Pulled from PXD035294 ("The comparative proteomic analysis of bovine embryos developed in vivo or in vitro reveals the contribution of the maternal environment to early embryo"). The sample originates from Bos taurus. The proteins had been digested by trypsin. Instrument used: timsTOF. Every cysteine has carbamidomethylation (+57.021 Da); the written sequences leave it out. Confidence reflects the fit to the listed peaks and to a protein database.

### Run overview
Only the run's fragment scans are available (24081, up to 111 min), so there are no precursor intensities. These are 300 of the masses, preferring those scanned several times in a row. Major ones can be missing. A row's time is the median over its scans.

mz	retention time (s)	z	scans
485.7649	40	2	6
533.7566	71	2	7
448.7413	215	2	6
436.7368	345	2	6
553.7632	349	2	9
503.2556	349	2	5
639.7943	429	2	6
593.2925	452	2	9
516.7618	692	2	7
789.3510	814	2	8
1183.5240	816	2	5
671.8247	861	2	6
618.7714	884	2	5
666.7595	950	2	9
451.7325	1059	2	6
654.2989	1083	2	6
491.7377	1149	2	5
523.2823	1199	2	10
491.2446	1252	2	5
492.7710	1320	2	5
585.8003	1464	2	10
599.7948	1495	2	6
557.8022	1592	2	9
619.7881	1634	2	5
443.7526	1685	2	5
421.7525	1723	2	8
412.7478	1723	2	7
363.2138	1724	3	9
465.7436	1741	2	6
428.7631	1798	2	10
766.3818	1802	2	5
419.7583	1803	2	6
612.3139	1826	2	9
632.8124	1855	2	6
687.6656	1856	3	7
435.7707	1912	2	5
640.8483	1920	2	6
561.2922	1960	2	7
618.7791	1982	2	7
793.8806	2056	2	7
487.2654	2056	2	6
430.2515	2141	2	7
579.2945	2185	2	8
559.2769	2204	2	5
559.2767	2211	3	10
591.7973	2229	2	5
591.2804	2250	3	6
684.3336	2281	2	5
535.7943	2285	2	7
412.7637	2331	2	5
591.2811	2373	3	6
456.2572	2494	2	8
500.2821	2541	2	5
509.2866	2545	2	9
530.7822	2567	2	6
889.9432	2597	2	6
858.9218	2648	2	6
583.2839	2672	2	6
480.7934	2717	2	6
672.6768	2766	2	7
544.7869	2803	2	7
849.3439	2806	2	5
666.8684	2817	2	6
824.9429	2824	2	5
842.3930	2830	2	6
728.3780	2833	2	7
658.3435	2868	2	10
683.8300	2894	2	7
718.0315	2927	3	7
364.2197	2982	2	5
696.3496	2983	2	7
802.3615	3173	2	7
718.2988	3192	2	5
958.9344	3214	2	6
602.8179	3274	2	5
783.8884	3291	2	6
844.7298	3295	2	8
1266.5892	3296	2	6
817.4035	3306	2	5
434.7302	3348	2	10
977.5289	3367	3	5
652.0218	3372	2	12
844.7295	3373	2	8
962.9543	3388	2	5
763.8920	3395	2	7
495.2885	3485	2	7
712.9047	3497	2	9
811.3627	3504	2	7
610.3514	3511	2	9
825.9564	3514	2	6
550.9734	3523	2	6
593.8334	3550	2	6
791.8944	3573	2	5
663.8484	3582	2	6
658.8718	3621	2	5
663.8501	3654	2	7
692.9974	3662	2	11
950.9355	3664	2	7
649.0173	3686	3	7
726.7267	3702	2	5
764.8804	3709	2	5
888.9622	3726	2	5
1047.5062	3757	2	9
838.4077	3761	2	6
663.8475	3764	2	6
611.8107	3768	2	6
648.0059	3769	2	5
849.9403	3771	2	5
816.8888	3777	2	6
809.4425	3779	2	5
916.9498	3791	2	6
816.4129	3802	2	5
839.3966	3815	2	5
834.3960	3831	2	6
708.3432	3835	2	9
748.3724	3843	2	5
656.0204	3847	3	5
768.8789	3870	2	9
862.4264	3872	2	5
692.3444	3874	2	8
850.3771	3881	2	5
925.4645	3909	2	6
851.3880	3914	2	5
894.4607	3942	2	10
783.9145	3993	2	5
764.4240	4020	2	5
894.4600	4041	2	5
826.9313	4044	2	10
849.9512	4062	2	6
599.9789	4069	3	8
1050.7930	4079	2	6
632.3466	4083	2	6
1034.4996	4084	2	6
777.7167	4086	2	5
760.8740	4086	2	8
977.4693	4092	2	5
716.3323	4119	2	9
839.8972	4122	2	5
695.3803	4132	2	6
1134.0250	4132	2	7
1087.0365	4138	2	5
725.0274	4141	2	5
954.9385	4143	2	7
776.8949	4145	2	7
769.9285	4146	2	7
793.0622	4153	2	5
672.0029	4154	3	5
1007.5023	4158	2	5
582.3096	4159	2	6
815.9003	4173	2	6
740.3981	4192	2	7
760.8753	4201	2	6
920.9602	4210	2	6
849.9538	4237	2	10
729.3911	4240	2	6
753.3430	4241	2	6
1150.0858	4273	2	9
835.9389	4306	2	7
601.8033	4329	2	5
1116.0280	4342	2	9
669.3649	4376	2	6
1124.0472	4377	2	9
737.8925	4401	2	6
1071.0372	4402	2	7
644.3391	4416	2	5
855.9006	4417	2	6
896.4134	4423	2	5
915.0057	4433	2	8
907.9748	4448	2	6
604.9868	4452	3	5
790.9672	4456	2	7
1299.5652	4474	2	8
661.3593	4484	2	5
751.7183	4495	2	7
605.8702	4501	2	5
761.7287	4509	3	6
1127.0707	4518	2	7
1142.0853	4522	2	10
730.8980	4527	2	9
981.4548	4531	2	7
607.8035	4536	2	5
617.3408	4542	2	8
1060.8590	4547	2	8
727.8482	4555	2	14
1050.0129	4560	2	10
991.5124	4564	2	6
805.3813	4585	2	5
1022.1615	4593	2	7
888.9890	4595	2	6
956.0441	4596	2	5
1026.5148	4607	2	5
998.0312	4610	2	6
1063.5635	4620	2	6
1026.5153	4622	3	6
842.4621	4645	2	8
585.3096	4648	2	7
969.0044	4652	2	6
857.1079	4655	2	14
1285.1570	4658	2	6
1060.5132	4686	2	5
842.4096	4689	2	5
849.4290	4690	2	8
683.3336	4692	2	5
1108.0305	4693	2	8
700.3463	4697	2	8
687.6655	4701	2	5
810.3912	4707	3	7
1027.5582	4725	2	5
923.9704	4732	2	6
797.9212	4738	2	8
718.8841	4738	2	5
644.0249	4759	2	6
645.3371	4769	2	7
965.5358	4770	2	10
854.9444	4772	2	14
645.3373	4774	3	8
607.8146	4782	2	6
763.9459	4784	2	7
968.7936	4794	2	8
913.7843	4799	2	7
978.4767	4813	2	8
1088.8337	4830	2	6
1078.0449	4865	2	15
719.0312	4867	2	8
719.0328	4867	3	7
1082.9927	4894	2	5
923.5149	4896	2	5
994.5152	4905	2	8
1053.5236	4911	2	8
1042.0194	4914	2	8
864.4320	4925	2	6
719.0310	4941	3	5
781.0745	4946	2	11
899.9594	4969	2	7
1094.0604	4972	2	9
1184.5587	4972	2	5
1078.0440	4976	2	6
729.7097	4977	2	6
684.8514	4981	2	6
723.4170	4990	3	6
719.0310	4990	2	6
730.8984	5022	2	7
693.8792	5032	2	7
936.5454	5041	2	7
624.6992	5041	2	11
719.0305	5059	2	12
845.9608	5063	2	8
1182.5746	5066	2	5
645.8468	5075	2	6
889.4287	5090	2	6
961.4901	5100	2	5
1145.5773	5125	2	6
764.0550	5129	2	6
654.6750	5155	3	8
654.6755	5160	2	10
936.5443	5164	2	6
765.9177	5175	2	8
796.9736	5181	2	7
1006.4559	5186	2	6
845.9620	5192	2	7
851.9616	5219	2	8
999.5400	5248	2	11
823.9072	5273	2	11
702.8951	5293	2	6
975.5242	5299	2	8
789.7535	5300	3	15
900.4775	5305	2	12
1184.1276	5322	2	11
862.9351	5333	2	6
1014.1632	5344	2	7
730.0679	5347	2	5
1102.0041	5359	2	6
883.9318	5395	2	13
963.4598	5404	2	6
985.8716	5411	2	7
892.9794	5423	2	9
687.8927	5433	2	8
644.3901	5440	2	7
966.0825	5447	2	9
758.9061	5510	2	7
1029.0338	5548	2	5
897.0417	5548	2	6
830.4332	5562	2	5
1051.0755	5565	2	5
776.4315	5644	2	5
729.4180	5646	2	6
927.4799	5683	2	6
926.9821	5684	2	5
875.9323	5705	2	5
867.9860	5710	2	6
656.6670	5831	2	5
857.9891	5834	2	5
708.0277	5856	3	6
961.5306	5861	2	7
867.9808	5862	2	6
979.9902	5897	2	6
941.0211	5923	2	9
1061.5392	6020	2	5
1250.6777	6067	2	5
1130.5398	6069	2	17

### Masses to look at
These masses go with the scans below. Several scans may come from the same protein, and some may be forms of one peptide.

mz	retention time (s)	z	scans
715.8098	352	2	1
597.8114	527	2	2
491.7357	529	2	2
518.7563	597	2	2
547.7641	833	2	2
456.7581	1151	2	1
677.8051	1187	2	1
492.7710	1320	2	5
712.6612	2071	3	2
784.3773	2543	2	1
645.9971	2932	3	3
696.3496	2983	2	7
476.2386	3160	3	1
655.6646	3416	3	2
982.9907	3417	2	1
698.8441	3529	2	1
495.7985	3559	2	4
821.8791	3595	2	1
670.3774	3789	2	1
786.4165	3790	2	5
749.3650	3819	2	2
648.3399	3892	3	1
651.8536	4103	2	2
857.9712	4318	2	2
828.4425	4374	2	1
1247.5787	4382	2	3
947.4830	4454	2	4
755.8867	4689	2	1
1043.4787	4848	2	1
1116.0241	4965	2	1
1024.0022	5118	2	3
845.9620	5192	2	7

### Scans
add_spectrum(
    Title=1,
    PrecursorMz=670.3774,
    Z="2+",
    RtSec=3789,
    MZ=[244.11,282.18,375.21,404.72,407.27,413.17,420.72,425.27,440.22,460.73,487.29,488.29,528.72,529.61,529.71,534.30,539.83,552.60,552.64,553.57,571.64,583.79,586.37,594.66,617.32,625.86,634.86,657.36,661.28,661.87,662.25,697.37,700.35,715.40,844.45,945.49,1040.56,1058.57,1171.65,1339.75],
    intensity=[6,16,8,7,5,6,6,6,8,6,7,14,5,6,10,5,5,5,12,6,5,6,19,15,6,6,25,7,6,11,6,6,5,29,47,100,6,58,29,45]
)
Fragment matches: 487.29 y4; 586.37 y5 +V; 715.40 y6 +E; 844.45 y7 +E; 945.49 y8 +T; 1058.57 y9 +L; 1171.65 y10 +L; 634.86 y11++ +P; 282.18 b3 +APL; 1040.56 y9-H2O; 625.86 y11-H2O++; 661.87 precursor-NH3++; 1339.75 precursor
Candidates:
* APLLTEEVLQAR | 99%
From: DNA-directed RNA polymerase (POLRMT, E1BCZ0)

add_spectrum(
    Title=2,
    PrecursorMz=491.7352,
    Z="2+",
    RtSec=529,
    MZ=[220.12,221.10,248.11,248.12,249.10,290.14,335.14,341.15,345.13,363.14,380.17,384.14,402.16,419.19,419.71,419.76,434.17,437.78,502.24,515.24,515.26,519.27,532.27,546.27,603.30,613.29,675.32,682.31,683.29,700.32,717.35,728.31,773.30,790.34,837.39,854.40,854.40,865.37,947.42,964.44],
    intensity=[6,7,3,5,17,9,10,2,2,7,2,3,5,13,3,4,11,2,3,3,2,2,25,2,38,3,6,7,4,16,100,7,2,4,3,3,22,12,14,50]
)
Fragment matches: 290.14 y2 +DR; 419.19 y3 +E; 532.27 y4 +L; 603.30 y5 +A; 717.35 y6 +N; 854.40 y7 +H; 380.17 b3 +QHN; 402.16 y3-NH3; 515.24 y4-NH3; 700.32 y6-NH3; 837.39 y7-NH3; 248.12 b2-H2O; 249.10 b2-NH3; 363.14 b3-NH3; 434.17 b4-NH3; 546.27 b5-H2O; 675.32 b6-H2O; 790.34 b7-H2O
Candidates:
* QHNALEDR | 99%
From: Dynamin-like GTPase OPA1, mitochondrial (OPA1, A0A3Q1LJL3)

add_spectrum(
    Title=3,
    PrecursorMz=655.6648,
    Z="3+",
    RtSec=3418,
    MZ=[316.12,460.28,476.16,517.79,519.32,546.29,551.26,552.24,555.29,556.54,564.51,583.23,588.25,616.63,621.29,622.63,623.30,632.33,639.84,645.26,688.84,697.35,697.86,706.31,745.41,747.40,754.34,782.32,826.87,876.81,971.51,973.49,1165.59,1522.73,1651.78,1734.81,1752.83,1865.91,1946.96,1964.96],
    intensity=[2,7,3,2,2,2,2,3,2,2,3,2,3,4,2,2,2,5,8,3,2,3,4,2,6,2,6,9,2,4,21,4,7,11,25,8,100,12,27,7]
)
Fragment matches: 460.28 y4; 632.33 y6 +GD; 745.41 y7 +I; 971.51 y9 +PE; 1165.59 y11 +GH; 639.84 y12++ +I; 697.35 y13++ +D; 1522.73 y14 +E; 1651.78 y15 +E; 551.26 y15+++; 1752.83 y16 +T; 1865.91 y17 +L; 688.84 y13-NH3++; 1734.81 y16-H2O; 1964.96 precursor
Candidates:
* VLTEEDIGHPEIGDAITR | 99%
From: Farnesyl pyrophosphate synthase (FDPS, Q8WMY2)

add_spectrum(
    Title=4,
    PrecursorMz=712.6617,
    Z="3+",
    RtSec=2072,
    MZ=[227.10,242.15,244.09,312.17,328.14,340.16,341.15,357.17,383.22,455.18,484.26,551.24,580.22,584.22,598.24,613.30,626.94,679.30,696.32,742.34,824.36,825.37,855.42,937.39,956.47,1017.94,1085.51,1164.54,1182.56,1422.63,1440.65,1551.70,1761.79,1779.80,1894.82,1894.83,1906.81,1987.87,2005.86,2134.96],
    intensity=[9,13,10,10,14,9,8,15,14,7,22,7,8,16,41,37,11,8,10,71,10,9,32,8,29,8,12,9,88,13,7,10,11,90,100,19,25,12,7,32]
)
Fragment matches: 312.17 y2 +HR; 383.22 y3 +A; 484.26 y4 +T; 613.30 y5 +E; 742.34 y6 +E; 855.42 y7 +L; 956.47 y8 +T; 1085.51 y9 +E; 1182.56 y10 +P; 1440.65 y12 +EE; 1779.80 y15 +PNQ; 1894.83 y16 +D; 242.15 b2 +LQ; 357.17 b3 +D; 696.32 b6 +PNQ; 825.37 b7 +E; 1164.54 y10-H2O; 1422.63 y12-H2O; 1761.79 y15-H2O; 2005.86 y17-NH3; 551.24 b5-NH3; 679.30 b6-NH3; 937.39 b8-NH3; 328.14 int(PET); 340.16 int(PNQ); 455.18 int(QDPN); 598.24 int(PNQEE)
Candidates:
* LQDPNQEEPETLEETAHR | 99%
From: NLR family pyrin domain containing 13 (NLRP13, G3MYV6)

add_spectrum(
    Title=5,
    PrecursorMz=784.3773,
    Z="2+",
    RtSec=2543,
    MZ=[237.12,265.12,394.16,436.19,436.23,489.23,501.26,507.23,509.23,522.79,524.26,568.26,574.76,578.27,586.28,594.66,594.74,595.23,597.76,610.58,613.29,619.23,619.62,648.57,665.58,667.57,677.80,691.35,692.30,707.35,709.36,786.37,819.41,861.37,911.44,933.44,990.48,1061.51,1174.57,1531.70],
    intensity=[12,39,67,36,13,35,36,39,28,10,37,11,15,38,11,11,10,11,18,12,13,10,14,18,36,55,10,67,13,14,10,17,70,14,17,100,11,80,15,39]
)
Fragment matches: 436.19 y3 +CTR; 507.23 y4 +A; 578.27 y5 +A; 691.35 y6 +L; 819.41 y7 +Q; 933.44 y8 +N; 1174.57 y10 +LQ; 265.12 b2 +TY; 394.16 b3 +E; 990.48 b8; 1061.51 b9 +A; 489.23 b4-H2O; 237.12 a2
Candidates:
* TYELQNQLAACTR | 99%
From: Fibronectin type III and SPRY domain-containing protein 1 (FSD1, Q05B84)

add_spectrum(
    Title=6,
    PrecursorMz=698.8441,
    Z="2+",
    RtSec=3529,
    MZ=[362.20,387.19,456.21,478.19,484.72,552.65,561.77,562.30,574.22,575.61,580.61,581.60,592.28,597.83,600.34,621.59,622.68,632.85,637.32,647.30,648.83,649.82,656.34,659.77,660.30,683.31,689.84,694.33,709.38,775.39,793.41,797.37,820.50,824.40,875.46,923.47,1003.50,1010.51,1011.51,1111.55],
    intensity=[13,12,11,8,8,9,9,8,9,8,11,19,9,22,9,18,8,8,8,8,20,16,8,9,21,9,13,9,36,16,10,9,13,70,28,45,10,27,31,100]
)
Fragment matches: 362.20 y3 +NTK; 562.30 y5 +SL; 709.38 y6 +F; 824.40 y7 +D; 923.47 y8 +V; 1010.51 y9 +S; 1111.55 y10 +T; 387.19 b4; 456.21 b5-H2O; 689.84 precursor-H2O++; 1011.51 y9 isotope
Candidates:
* DAVTSVDFSLNTK | 99%
From: POC1 centriolar protein homolog A (POC1A, Q2TBP4)

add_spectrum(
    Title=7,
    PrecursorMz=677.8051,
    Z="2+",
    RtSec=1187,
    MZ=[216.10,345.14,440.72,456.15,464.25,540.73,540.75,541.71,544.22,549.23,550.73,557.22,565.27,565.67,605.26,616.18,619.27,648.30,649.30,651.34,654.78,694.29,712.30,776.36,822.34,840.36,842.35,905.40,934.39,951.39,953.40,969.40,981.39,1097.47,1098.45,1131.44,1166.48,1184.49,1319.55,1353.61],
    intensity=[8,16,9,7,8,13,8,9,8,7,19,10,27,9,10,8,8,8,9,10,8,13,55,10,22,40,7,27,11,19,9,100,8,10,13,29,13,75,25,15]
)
Fragment matches: 565.27 y4; 712.30 y5 +M[Oxidation]; 840.36 y6 +Q; 969.40 y7 +E; 1097.47 y8 +Q; 549.23 y8++; 1184.49 y9 +S; 648.30 y5-CH4SO; 694.29 y5-H2O; 776.36 y6-CH4SO; 822.34 y6-H2O; 905.40 y7-CH4SO; 951.39 y7-H2O; 1166.48 y9-H2O; 345.14 int(SQE)
Candidates:
* GISQEQM[Oxidation]NEFR | 99%
From: Alpha-actinin-1 (ACTN1, Q3B7N2)

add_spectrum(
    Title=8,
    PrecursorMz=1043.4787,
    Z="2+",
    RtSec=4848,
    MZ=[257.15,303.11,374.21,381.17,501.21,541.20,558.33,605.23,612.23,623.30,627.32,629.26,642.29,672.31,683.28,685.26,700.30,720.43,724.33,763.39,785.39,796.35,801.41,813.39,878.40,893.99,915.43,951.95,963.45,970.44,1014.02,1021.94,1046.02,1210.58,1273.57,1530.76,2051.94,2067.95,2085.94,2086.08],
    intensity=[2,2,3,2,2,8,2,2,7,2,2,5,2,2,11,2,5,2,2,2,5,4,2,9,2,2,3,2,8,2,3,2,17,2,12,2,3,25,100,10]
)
Fragment matches: 374.21 y3 +QAR; 558.33 y5 +AL; 963.45 y8 +M[Oxidation]EE; 1273.57 y10 +YF; 915.43 y15++; 629.26 b5; 700.30 b6 +A; 813.39 b7 +I; 970.44 y16-H2O++; 541.20 b4-NH3; 612.23 b5-NH3; 683.28 b6-NH3; 796.35 b7-NH3; 672.31 a6; 785.39 a7; 2085.94 precursor; 501.21 int(QWDA)
Candidates:
* QQWDAAIYFM[Oxidation]EEALQAR | 90%
From: Dynamin-like GTPase OPA1, mitochondrial (OPA1, A0A3Q1LJL3)

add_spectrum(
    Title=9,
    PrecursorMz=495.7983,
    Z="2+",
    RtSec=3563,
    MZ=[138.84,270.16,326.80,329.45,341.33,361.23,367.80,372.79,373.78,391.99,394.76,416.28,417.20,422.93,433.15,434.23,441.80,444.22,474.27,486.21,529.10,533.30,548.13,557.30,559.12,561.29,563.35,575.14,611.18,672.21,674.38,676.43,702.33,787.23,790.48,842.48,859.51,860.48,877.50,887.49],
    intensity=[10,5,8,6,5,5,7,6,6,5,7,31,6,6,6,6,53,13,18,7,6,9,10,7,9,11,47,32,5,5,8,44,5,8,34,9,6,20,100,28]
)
Fragment matches: 416.28 y4; 563.35 y5 +F; 676.43 y6 +I; 790.48 y7 +N; 877.50 y8 +S; 674.38 b6; 860.48 y8-NH3; 557.30 b5-H2O; 474.27 int(NIFV)
Candidates:
* LSNIFVIGK | 99%
From: Small ribosomal subunit protein eS4 (RPS4, P79103)

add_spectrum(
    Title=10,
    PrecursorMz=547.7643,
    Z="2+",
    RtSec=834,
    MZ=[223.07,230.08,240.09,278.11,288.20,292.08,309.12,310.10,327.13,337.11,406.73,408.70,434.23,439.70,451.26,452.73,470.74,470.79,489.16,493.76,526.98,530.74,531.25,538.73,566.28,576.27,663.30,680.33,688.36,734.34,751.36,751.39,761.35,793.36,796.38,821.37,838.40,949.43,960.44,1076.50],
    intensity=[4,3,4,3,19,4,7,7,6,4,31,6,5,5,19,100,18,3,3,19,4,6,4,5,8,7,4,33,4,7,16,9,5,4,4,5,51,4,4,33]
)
Fragment matches: 288.20 y2 +IR; 451.26 y3 +Y; 566.28 y4 +D; 680.33 y5 +N; 751.36 y6 +A; 838.40 y7 +S; 434.23 y3-NH3; 663.30 y5-NH3; 734.34 y6-NH3; 821.37 y7-NH3; 949.43 y8-NH3; 240.09 b2-NH3; 327.13 b3-NH3
Candidates:
* QQSANDYIR | 99%
From: CKLF like MARVEL transmembrane domain containing 4 (CMTM4, A0AAA9SSZ5)

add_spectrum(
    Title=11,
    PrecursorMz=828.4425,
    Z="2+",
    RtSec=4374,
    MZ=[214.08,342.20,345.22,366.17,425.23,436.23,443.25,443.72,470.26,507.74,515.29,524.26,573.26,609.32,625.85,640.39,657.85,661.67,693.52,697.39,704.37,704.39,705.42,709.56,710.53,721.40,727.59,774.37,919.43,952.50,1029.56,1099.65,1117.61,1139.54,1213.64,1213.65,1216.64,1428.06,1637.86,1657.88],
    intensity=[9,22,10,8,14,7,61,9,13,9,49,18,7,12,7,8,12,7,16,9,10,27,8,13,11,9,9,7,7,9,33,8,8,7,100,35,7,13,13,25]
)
Fragment matches: 704.39 y6; 1029.56 y9 +PEV; 515.29 y9++; 1213.65 y11 +PS; 657.85 y12++ +T; 342.20 b3 +LDL; 443.25 b4 +T; 952.50 b9; 625.85 y12-CH4SO++; 425.23 b4-H2O; 609.32 b6-H2O
Candidates:
* LDLTPSPEVPLSIM[Oxidation]K | 90%
From: Legumain (LGMN, Q95M12)

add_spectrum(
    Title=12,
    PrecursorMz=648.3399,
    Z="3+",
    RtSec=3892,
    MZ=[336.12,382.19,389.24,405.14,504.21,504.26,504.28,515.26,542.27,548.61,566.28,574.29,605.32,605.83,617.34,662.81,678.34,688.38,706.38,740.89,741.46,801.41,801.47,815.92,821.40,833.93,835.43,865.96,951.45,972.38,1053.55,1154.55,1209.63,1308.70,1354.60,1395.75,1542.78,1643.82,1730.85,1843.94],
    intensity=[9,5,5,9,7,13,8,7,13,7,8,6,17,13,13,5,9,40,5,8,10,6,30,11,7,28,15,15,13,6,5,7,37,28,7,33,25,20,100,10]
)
Fragment matches: 389.24 y3 +EIK; 504.26 y4 +D; 617.34 y5 +L; 688.38 y6 +A; 801.47 y7 +L; 1053.55 y9 +DH; 1209.63 y11 +GV; 605.32 y11++; 1308.70 y12 +V; 1395.75 y13 +S; 1542.78 y14 +M[Oxidation]; 1643.82 y15 +T; 548.61 y15+++; 1730.85 y16 +S; 1843.94 y17 +I; 336.12 int(STM[Oxidation])
Candidates:
* VISTM[Oxidation]SVGVDHLALDEIK | 99%
From: Glyoxylate reductase/hydroxypyruvate reductase (GRHPR, F1MB84)

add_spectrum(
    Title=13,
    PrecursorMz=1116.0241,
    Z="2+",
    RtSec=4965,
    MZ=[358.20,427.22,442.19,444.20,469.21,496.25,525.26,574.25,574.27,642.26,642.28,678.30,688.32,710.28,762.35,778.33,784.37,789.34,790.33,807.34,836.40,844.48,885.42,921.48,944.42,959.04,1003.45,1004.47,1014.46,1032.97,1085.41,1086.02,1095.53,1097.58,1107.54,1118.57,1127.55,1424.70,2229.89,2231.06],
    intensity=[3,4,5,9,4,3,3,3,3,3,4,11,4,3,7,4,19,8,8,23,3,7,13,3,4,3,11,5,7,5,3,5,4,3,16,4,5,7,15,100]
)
Fragment matches: 469.21 y3 +M[Oxidation]FR; 784.37 y6 +PAF; 885.42 y7 +T; 1014.46 y8 +E; 1127.55 y9 +L; 1424.70 y12 +PVT; 444.20 b5; 678.30 b7 +FS; 807.34 b8 +E; 1003.45 b10 +PV; 789.34 b8-H2O; 427.22 int(EPVT)
Candidates:
* AVSGEFSEPVTLETPAFM[Oxidation]FR | 90%
From: Fibronectin type III and SPRY domain-containing protein 1 (FSD1, Q05B84)

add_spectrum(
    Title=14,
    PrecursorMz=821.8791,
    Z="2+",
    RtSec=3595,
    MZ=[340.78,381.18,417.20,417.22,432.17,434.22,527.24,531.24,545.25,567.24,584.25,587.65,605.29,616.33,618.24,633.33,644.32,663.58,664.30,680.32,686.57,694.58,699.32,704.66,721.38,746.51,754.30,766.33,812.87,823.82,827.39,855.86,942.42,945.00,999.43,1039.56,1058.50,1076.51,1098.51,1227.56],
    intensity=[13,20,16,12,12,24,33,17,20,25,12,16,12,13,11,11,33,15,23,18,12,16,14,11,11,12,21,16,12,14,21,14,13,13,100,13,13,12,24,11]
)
Fragment matches: 381.18 y3 +SM[Oxidation]K; 567.24 y5 +GE; 680.32 y6 +L; 827.39 y7 +F; 942.42 y8 +D; 999.43 y9 +G; 1098.51 y10 +V; 664.30 y12++ +TQ; 417.20 b4; 545.25 b5 +Q; 644.32 b6 +V; 1076.51 b10; 605.29 y11-NH3++; 699.32 y13-NH3++; 527.24 b5-H2O; 1058.50 b10-H2O; 616.33 a6; 812.87 precursor-H2O++
Candidates:
* LDSTQVGDFLGESM[Oxidation]K | 99%
From: ADP ribosylation factor guanine nucleotide exchange factor 2 (ARFGEF2, A0AAA9SU45)

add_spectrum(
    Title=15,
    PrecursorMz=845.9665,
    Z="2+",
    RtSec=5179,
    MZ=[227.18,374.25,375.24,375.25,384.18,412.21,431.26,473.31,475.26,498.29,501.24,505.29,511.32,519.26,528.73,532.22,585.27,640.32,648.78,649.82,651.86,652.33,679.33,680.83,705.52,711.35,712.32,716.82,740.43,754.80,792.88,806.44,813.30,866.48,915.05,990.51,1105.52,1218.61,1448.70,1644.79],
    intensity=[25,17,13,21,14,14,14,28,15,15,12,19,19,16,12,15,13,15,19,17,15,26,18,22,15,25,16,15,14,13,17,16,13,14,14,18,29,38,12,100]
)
Fragment matches: 505.29 y5; 990.51 y10; 1105.52 y11 +D; 1218.61 y12 +I; 227.18 b2 +LL; 374.25 b3 +F; 473.31 b4 +V; 740.43 b7-H2O; 475.26 int(FVID)
Candidates:
* LLFVIDGAEEVTLGSK | 90%
From: NLR family pyrin domain containing 13 (NLRP13, G3MYV6)

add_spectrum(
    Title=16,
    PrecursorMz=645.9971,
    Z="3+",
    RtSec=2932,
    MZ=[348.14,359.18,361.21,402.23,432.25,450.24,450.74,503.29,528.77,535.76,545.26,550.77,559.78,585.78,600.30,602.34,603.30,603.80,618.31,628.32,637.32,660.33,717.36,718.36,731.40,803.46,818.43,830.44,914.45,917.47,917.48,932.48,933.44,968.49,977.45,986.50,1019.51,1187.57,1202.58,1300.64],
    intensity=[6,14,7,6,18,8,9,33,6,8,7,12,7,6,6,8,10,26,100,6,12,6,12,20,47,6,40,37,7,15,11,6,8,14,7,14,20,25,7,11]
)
Fragment matches: 361.21 y3 +VSR; 432.25 y4 +A; 503.29 y5 +A; 618.31 y6 +D; 731.40 y7 +L; 818.43 y8 +S; 932.48 y9 +N; 1019.51 y10 +S; 602.34 b5; 717.36 b6 +D; 359.18 b6++; 830.44 b7 +L; 917.48 b8 +S; 559.78 b10++ +SN; 603.30 b11++ +S; 600.30 y6-H2O; 914.45 y9-H2O; 545.26 y11-NH3++; 1202.58 y12-NH3; 450.24 b8-H2O++; 986.50 b9-H2O; 550.77 b10-H2O++; 1187.57 b11-H2O; 1300.64 b12-H2O; 968.49 precursor++; 450.74 b8-H2O++ isotope
Candidates:
* HLTHLDLSSNSLDAAVSR | 99%
From: NLR family pyrin domain containing 13 (NLRP13, G3MYV6)

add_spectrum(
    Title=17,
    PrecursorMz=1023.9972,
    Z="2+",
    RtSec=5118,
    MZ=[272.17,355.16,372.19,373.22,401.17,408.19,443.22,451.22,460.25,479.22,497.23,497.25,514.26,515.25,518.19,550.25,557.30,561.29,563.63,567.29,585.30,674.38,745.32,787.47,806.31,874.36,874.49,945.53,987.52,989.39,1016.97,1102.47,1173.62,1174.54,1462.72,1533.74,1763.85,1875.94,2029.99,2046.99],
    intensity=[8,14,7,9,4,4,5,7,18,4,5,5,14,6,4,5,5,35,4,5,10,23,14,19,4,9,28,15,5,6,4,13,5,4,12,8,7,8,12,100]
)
Fragment matches: 272.17 y2 +PR; 373.22 y3 +T; 460.25 y4 +S; 561.29 y5 +T; 674.38 y6 +L; 787.47 y7 +L; 874.49 y8 +S; 945.53 y9 +A; 1173.62 y11 +DL; 1462.72 y13 +CE; 1533.74 y14 +A; 1875.94 y18; 372.19 b4; 443.22 b5 +A; 514.26 b6 +A; 585.30 b7 +A; 745.32 b8 +C; 874.36 b9 +E; 989.39 b10 +D; 1102.47 b11 +L; 355.16 b4-NH3; 497.23 b6-NH3; 567.29 b7-H2O; 557.30 a7; 2046.99 precursor
Candidates:
* GNLSAAACEDLASLLTSTPR | 99%
From: NLR family pyrin domain containing 13 (NLRP13, G3MYV6)

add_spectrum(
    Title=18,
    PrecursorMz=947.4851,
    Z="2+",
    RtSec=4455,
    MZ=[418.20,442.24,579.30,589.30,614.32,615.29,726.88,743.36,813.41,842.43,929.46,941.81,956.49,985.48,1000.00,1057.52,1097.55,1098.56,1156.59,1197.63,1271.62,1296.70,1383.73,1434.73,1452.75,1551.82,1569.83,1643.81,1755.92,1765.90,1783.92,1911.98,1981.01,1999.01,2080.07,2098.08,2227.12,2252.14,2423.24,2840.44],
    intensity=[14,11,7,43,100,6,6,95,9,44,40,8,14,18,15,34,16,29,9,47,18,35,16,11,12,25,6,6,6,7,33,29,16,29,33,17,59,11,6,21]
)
Fragment matches: 614.32 b7; 743.36 b8 +E; 842.43 b9 +V
Candidates:
* APSGTSLEVPIPEGLNGQK | 60%
* other | 40%
From: E2F transcription factor 4 (E2F4, F1MBE6), if the peptide is right
Further peaks fit a co-eluting peptide: DRAVFPQNGLVVSSVDVQSVEPVDQR [z=3] - 418.20 y3; 442.24 b4; 1271.62 y11; 1569.83 b15; 1783.92 b17; 2227.12 b21; 2252.14 y21

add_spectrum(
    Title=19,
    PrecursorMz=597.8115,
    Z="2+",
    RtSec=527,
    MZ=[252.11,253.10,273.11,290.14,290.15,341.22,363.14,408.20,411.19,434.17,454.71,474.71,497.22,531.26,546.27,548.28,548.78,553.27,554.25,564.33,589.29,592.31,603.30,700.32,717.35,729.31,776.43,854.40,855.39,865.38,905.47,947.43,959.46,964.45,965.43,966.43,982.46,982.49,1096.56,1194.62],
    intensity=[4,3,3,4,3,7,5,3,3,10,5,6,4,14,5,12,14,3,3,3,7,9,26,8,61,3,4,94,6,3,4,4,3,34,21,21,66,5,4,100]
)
Against scan 2, this peptide measures about 212.15 Da heavier. Recurring here: that scan's y2, y5, y6 and y7. Shifted by that mass: scan 2's b3 to 592.31 (b5 here).
Fragment matches: 290.14 y2 +DR; 603.30 y5 +ALE; 717.35 y6 +N; 854.40 y7 +H; 982.46 y8 +Q; 548.28 y9++ +I; 341.22 b3 +VIQ; 592.31 b5 +HN; 776.43 b7 +AL; 273.11 y2-NH3; 700.32 y6-NH3; 964.45 y8-H2O; 965.43 y8-NH3; 589.29 precursor-NH3++; 1194.62 precursor; 548.78 y9++ isotope; 966.43 y8-NH3 isotope
Candidates:
* VIQHNALEDR | 99%
From: Dynamin-like GTPase OPA1, mitochondrial (OPA1, A0A3Q1LJL3)

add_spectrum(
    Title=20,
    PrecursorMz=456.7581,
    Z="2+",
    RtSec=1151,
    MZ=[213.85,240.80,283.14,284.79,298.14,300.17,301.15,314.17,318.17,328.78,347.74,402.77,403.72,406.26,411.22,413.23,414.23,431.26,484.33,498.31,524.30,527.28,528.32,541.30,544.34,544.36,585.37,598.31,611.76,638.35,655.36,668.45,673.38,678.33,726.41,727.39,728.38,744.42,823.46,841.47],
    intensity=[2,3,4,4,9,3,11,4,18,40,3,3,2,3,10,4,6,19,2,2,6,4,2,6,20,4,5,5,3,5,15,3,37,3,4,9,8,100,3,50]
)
Fragment matches: 318.17 y3 +NGK; 431.26 y4 +L; 544.34 y5 +I; 673.38 y6 +E; 744.42 y7 +A; 841.47 y8 +P; 300.17 y3-H2O; 301.15 y3-NH3; 414.23 y4-NH3; 726.41 y7-H2O; 727.39 y7-NH3; 823.46 y8-H2O; 298.14 int(PAE); 411.22 int(PAEI); 638.35 int(PAEILN)
Candidates:
* APAEILNGK | 99%
From: C-1-tetrahydrofolate synthase, cytoplasmic (MTHFD1, A4FUD0)

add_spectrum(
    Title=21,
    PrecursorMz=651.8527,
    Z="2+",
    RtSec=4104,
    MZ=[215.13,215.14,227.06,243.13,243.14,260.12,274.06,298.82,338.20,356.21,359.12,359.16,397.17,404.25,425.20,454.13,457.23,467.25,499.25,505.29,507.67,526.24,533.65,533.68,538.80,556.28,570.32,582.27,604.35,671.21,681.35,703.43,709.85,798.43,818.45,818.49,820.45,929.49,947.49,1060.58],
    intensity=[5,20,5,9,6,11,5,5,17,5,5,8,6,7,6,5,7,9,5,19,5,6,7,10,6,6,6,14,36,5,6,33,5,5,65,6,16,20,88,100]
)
Fragment matches: 404.25 y4; 505.29 y5 +T; 703.43 y7 +VV; 818.45 y8 +D; 947.49 y9 +E; 1060.58 y10 +L; 243.13 b2 +EI; 356.21 b3 +L; 929.49 y9-H2O; 338.20 b3-H2O; 467.25 b4-H2O; 582.27 b5-H2O; 260.12 int(TSA)
Candidates:
* EILEDVVTSAVK | 99%
From: ADP ribosylation factor guanine nucleotide exchange factor 2 (ARFGEF2, A0AAA9SU45)

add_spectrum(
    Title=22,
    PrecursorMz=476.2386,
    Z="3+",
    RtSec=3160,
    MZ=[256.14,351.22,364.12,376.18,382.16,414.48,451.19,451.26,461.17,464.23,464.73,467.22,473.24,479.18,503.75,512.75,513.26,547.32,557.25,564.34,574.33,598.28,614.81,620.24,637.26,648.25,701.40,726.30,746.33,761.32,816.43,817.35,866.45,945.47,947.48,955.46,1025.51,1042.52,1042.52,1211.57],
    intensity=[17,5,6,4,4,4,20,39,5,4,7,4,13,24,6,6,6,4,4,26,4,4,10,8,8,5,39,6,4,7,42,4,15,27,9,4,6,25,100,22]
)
Fragment matches: 451.26 y3 +YLR; 564.34 y4 +I; 701.40 y5 +H; 816.43 y6 +D; 945.47 y7 +E; 473.24 y7++; 1042.52 y8 +P; 614.81 y9++ +W; 726.30 b6; 547.32 y4-NH3; 464.73 y7-NH3++; 1025.51 y8-NH3; 512.75 y8-H2O++; 1211.57 y9-NH3; 464.23 b4-H2O; 479.18 int(PEDH)
Candidates:
* TPWPEDHIYLR | 99%
From: NLR family pyrin domain containing 13 (NLRP13, G3MYV6)

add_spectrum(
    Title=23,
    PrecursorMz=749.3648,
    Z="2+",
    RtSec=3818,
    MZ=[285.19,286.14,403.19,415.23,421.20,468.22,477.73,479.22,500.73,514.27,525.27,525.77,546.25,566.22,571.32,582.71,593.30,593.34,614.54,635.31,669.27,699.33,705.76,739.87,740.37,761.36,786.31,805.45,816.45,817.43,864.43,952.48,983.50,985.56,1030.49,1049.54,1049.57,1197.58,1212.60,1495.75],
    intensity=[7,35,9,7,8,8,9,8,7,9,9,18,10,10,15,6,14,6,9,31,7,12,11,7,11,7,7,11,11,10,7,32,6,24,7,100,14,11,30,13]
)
Fragment matches: 479.22 y4; 635.31 y6 +VG; 952.48 y9 +FGI; 1049.54 y10 +P; 525.27 y10++; 1212.60 y11 +Y; 286.14 b3 +GEV; 546.25 b5 +YP; 571.32 y6-CH4SO; 740.37 precursor-H2O++
Candidates:
* GEVYPFGIVGM[Oxidation]ANK | 90%
From: Cold shock domain-containing protein E1 (CSDE1, A0A3Q1ML77)

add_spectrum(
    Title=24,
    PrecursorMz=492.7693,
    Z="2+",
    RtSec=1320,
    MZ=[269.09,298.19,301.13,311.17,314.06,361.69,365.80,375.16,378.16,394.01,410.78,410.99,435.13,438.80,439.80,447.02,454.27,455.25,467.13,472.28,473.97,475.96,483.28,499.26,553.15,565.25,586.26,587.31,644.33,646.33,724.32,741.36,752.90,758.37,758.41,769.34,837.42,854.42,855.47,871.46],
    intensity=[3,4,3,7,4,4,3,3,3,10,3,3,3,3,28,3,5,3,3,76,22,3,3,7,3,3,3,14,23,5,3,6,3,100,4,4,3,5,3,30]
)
Fragment matches: 472.28 y4; 587.31 y5 +D; 644.33 y6 +G; 758.37 y7 +N; 871.46 y8 +L; 455.25 y4-NH3; 854.42 y8-NH3
Candidates:
* ILNGDPTVR | 90%
From: Peroxisomal carnitine O-octanoyltransferase (CROT, O19094)

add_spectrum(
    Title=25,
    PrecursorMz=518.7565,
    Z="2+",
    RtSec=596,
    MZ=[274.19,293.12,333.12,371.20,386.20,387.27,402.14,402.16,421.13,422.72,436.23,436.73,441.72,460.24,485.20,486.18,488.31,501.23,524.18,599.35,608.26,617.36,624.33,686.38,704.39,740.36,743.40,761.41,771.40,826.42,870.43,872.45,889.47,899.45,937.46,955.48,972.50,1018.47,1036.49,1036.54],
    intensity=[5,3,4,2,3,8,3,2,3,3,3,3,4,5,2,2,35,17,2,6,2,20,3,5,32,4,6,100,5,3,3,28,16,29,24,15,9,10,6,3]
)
Fragment matches: 274.19 y2 +VR; 387.27 y3 +L; 488.31 y4 +T; 617.36 y5 +E; 704.39 y6 +S; 761.41 y7 +G; 889.47 y8 +Q; 333.12 b3 +M[Oxidation]QG; 599.35 y5-H2O; 686.38 y6-H2O; 743.40 y7-H2O; 872.45 y8-NH3; 436.23 y8-H2O++; 436.73 y8-NH3++; 402.14 b4-H2O; 485.20 b5-CH4SO
Candidates:
* M[Oxidation]QGSETLVR | 99%
From: NLR family pyrin domain containing 13 (NLRP13, G3MYV6)

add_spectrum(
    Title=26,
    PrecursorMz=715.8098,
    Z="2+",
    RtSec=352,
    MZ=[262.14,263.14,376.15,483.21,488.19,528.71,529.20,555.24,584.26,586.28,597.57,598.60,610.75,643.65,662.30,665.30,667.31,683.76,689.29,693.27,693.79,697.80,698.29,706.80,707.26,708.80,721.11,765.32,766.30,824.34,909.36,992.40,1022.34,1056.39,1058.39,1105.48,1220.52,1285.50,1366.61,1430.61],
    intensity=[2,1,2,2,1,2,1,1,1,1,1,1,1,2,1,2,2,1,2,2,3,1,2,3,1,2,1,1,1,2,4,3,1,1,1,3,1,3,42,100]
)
Fragment matches: 262.14 y2 +DK; 665.30 y11++; 765.32 b6; 909.36 b8 +SG; 1056.39 b9 +M[Oxidation]; 528.71 b9++; 992.40 b9-CH4SO; 1105.48 b10-CH4SO; 1220.52 b11-CH4SO; 706.80 precursor-H2O++; 1430.61 precursor
Candidates:
* TYDRDNSGM[Oxidation]IDK | 90%
From: Programmed cell death protein 6 (PDCD6, A0AAA9T4F5)

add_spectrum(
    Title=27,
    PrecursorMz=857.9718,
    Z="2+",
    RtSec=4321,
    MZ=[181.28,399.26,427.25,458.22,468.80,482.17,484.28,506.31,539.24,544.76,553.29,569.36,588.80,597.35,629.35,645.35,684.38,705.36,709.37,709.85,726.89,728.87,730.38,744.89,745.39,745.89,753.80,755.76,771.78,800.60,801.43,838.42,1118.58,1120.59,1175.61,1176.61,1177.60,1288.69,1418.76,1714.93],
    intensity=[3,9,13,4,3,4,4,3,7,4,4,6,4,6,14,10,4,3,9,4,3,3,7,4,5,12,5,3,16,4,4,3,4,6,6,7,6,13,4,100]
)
Fragment matches: 629.35 y5; 1118.58 y10; 1175.61 y11 +G; 1288.69 y12 +L; 709.37 y13++ +E; 744.89 y14++ +A; 801.43 y15++ +I; 427.25 b4; 597.35 b6 +LG; 684.38 b7 +S; 399.26 a4; 569.36 a6; 1714.93 precursor; 745.39 y14++ isotope; 1176.61 y11 isotope
Candidates:
* LIAELGSTSITHLGFR | 99%
From: Protein FAM3C (FAM3C, A5PKI3)

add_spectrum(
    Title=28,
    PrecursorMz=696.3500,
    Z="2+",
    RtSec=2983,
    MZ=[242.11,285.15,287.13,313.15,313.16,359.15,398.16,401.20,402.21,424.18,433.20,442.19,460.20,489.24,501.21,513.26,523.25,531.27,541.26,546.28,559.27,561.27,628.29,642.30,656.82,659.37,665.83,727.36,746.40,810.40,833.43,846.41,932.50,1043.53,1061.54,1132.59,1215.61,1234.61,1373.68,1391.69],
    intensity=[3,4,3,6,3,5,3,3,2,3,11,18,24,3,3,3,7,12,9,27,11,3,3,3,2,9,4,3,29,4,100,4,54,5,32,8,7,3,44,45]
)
Fragment matches: 433.20 y3 +EER; 546.28 y4 +L; 659.37 y5 +I; 746.40 y6 +S; 833.43 y7 +S; 932.50 y8 +V; 1061.54 y9 +E; 531.27 y9++; 1132.59 y10 +A; 460.20 b5; 559.27 b6 +V; 846.41 b9 +SSI; 287.13 y2-NH3; 1043.53 y9-H2O; 1215.61 y11-H2O; 242.11 b3-H2O; 313.15 b4-H2O; 442.19 b5-H2O; 541.26 b6-H2O; 628.29 b7-H2O; 1391.69 precursor; 359.15 int(GTAE)
Candidates:
* TGTAEVSSILEER | 99%
From: ATP synthase F(1) complex subunit alpha, mitochondrial (ATP5F1A, P19483)

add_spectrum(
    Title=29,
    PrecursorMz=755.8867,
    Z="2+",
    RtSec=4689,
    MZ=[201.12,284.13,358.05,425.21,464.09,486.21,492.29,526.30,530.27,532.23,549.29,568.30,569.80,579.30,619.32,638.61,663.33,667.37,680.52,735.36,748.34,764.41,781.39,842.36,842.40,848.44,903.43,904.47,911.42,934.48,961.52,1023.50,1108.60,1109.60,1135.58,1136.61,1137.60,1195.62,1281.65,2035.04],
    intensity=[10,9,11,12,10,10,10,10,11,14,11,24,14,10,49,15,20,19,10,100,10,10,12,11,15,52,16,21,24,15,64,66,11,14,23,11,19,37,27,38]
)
Fragment matches: 549.29 y5; 735.36 y7 +DA; 848.44 y8 +L; 961.52 y9 +L; 1108.60 y10 +F; 1195.62 y11 +S; 663.33 b6; 532.23 b5-H2O; 1109.60 y10 isotope
Candidates:
* TDVSFLLDASSLSR | 90%
From: Integrin subunit alpha 4 (ITGA4, F1MEF6)

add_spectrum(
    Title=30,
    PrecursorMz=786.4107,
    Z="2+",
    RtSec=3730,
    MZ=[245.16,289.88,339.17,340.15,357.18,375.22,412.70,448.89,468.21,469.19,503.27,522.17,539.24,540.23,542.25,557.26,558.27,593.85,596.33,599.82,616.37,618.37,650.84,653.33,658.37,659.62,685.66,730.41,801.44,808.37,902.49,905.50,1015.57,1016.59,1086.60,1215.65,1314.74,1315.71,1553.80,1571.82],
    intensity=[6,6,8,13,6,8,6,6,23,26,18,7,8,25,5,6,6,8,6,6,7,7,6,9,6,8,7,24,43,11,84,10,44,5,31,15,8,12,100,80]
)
Fragment matches: 616.37 y5; 730.41 y6 +N; 801.44 y7 +A; 902.49 y8 +T; 1015.57 y9 +L; 1086.60 y10 +A; 1215.65 y11 +E; 1314.74 y12 +V; 357.18 b3 +QEV; 557.26 b5 +EA; 599.82 y11-NH3++; 339.17 b3-H2O; 340.15 b3-NH3; 468.21 b4-H2O; 469.19 b4-NH3; 539.24 b5-H2O; 540.23 b5-NH3; 1571.82 precursor
Candidates:
* QEVEALTANIQDLK | 99%
From: Kinetochore protein Spc25 (SPC25, Q3ZBK3)

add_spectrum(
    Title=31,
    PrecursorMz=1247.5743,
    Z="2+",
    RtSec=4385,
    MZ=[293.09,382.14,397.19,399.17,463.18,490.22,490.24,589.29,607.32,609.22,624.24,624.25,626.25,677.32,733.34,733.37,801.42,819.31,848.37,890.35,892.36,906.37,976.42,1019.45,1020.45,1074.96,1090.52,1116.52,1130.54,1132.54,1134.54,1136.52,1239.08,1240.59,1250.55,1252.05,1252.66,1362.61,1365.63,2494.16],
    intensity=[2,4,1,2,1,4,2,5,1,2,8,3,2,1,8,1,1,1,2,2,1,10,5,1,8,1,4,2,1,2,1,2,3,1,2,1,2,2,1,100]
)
Fragment matches: 490.22 y4; 589.29 y5 +V; 733.34 y7 +GS; 848.37 y8 +D; 976.42 y9 +Q; 1362.61 y12 +LCI; 1130.54 y20++; 382.14 b3 +AYM[Oxidation]; 624.24 b5 +QN; 906.37 b8 +PNA; 1019.45 b9 +I; 1132.54 b10 +I; 1239.08 precursor-NH3++; 2494.16 precursor
Candidates:
* AYM[Oxidation]QNPNAIILCIQDGSVDAER | 99%
From: Dynamin-like GTPase OPA1, mitochondrial (OPA1, A0A3Q1LJL3)

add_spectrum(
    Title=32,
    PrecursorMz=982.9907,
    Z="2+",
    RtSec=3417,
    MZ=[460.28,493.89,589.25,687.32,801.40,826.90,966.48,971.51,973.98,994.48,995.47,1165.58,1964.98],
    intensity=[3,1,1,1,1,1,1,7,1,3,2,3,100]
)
Same neutral mass as scan 3, in a different charge state and at about the same time. Recurring here: scan 3's y4, y9 and y11.
Fragment matches: 460.28 y4; 971.51 y9; 1165.58 y11 +GH; 687.32 b6; 994.48 b9 +IGH; 966.48 a9; 973.98 precursor-H2O++; 1964.98 precursor
Candidates:
* VLTEEDIGHPEIGDAITR | 60%
* other | 40%
From: Farnesyl pyrophosphate synthase (FDPS, Q8WMY2), if the peptide is right

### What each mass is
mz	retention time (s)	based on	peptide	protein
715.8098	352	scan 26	TYDRDNSGM[Oxidation]IDK	PDCD6
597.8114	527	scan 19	VIQHNALEDR	OPA1
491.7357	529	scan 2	QHNALEDR	OPA1
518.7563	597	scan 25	M[Oxidation]QGSETLVR	NLRP13
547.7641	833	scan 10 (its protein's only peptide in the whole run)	QQSANDYIR	CMTM4 (rests on one peptide)
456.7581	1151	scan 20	APAEILNGK	MTHFD1
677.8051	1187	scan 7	GISQEQM[Oxidation]NEFR	ACTN1
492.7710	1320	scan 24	ILNGDPTVR	CROT
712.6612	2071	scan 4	LQDPNQEEPETLEETAHR	NLRP13
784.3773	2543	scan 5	TYELQNQLAACTR	FSD1
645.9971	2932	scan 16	HLTHLDLSSNSLDAAVSR	NLRP13
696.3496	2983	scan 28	TGTAEVSSILEER	ATP5F1A
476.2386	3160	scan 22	TPWPEDHIYLR	NLRP13
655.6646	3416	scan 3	VLTEEDIGHPEIGDAITR	FDPS
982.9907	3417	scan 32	VLTEEDIGHPEIGDAITR (uncertain)	FDPS, if the peptide is right
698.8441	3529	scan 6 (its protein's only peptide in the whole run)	DAVTSVDFSLNTK	POC1A (rests on one peptide)
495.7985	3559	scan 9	LSNIFVIGK	RPS4
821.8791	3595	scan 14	LDSTQVGDFLGESM[Oxidation]K	ARFGEF2
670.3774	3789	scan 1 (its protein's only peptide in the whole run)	APLLTEEVLQAR	POLRMT (rests on one peptide)
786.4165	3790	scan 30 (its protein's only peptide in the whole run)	QEVEALTANIQDLK	SPC25 (rests on one peptide)
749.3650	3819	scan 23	GEVYPFGIVGM[Oxidation]ANK	CSDE1
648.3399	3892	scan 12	VISTM[Oxidation]SVGVDHLALDEIK	GRHPR
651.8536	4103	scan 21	EILEDVVTSAVK	ARFGEF2
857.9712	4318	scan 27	LIAELGSTSITHLGFR	FAM3C
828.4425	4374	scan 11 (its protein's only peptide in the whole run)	LDLTPSPEVPLSIM[Oxidation]K	LGMN (rests on one peptide)
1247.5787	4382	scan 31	AYM[Oxidation]QNPNAIILCIQDGSVDAER	OPA1
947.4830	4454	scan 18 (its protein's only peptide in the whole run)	APSGTSLEVPIPEGLNGQK (uncertain)	E2F4, if the peptide is right (rests on one peptide)
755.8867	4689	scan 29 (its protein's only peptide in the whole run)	TDVSFLLDASSLSR	ITGA4 (rests on one peptide)
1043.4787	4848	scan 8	QQWDAAIYFM[Oxidation]EEALQAR	OPA1
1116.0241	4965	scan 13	AVSGEFSEPVTLETPAFM[Oxidation]FR	FSD1
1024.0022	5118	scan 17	GNLSAAACEDLASLLTSTPR	NLRP13
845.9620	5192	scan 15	LLFVIDGAEEVTLGSK	NLRP13

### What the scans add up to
- Scans 2, 8, 19 and 31: 4 peptides of Dynamin-like GTPase OPA1, mitochondrial (OPA1, A0A3Q1LJL3). These scans cover residues 495-516, 795-804 and 810-826 of its 1031 residues.
- Scans 4, 15, 16, 17, 22 and 25: 6 peptides of NLR family pyrin domain containing 13 (NLRP13, G3MYV6). These scans cover residues 108-125, 143-153, 254-269, 356-364, 730-747 and 825-844 of its 1089 residues.
- Scans 5 and 13: 2 peptides of Fibronectin type III and SPRY domain-containing protein 1 (FSD1, Q05B84). These scans cover residues 77-89 and 252-271 of its 496 residues.
- Scans 14 and 21: 2 peptides of ADP ribosylation factor guanine nucleotide exchange factor 2 (ARFGEF2, A0AAA9SU45). These scans cover residues 290-301 and 682-696 of its 1821 residues.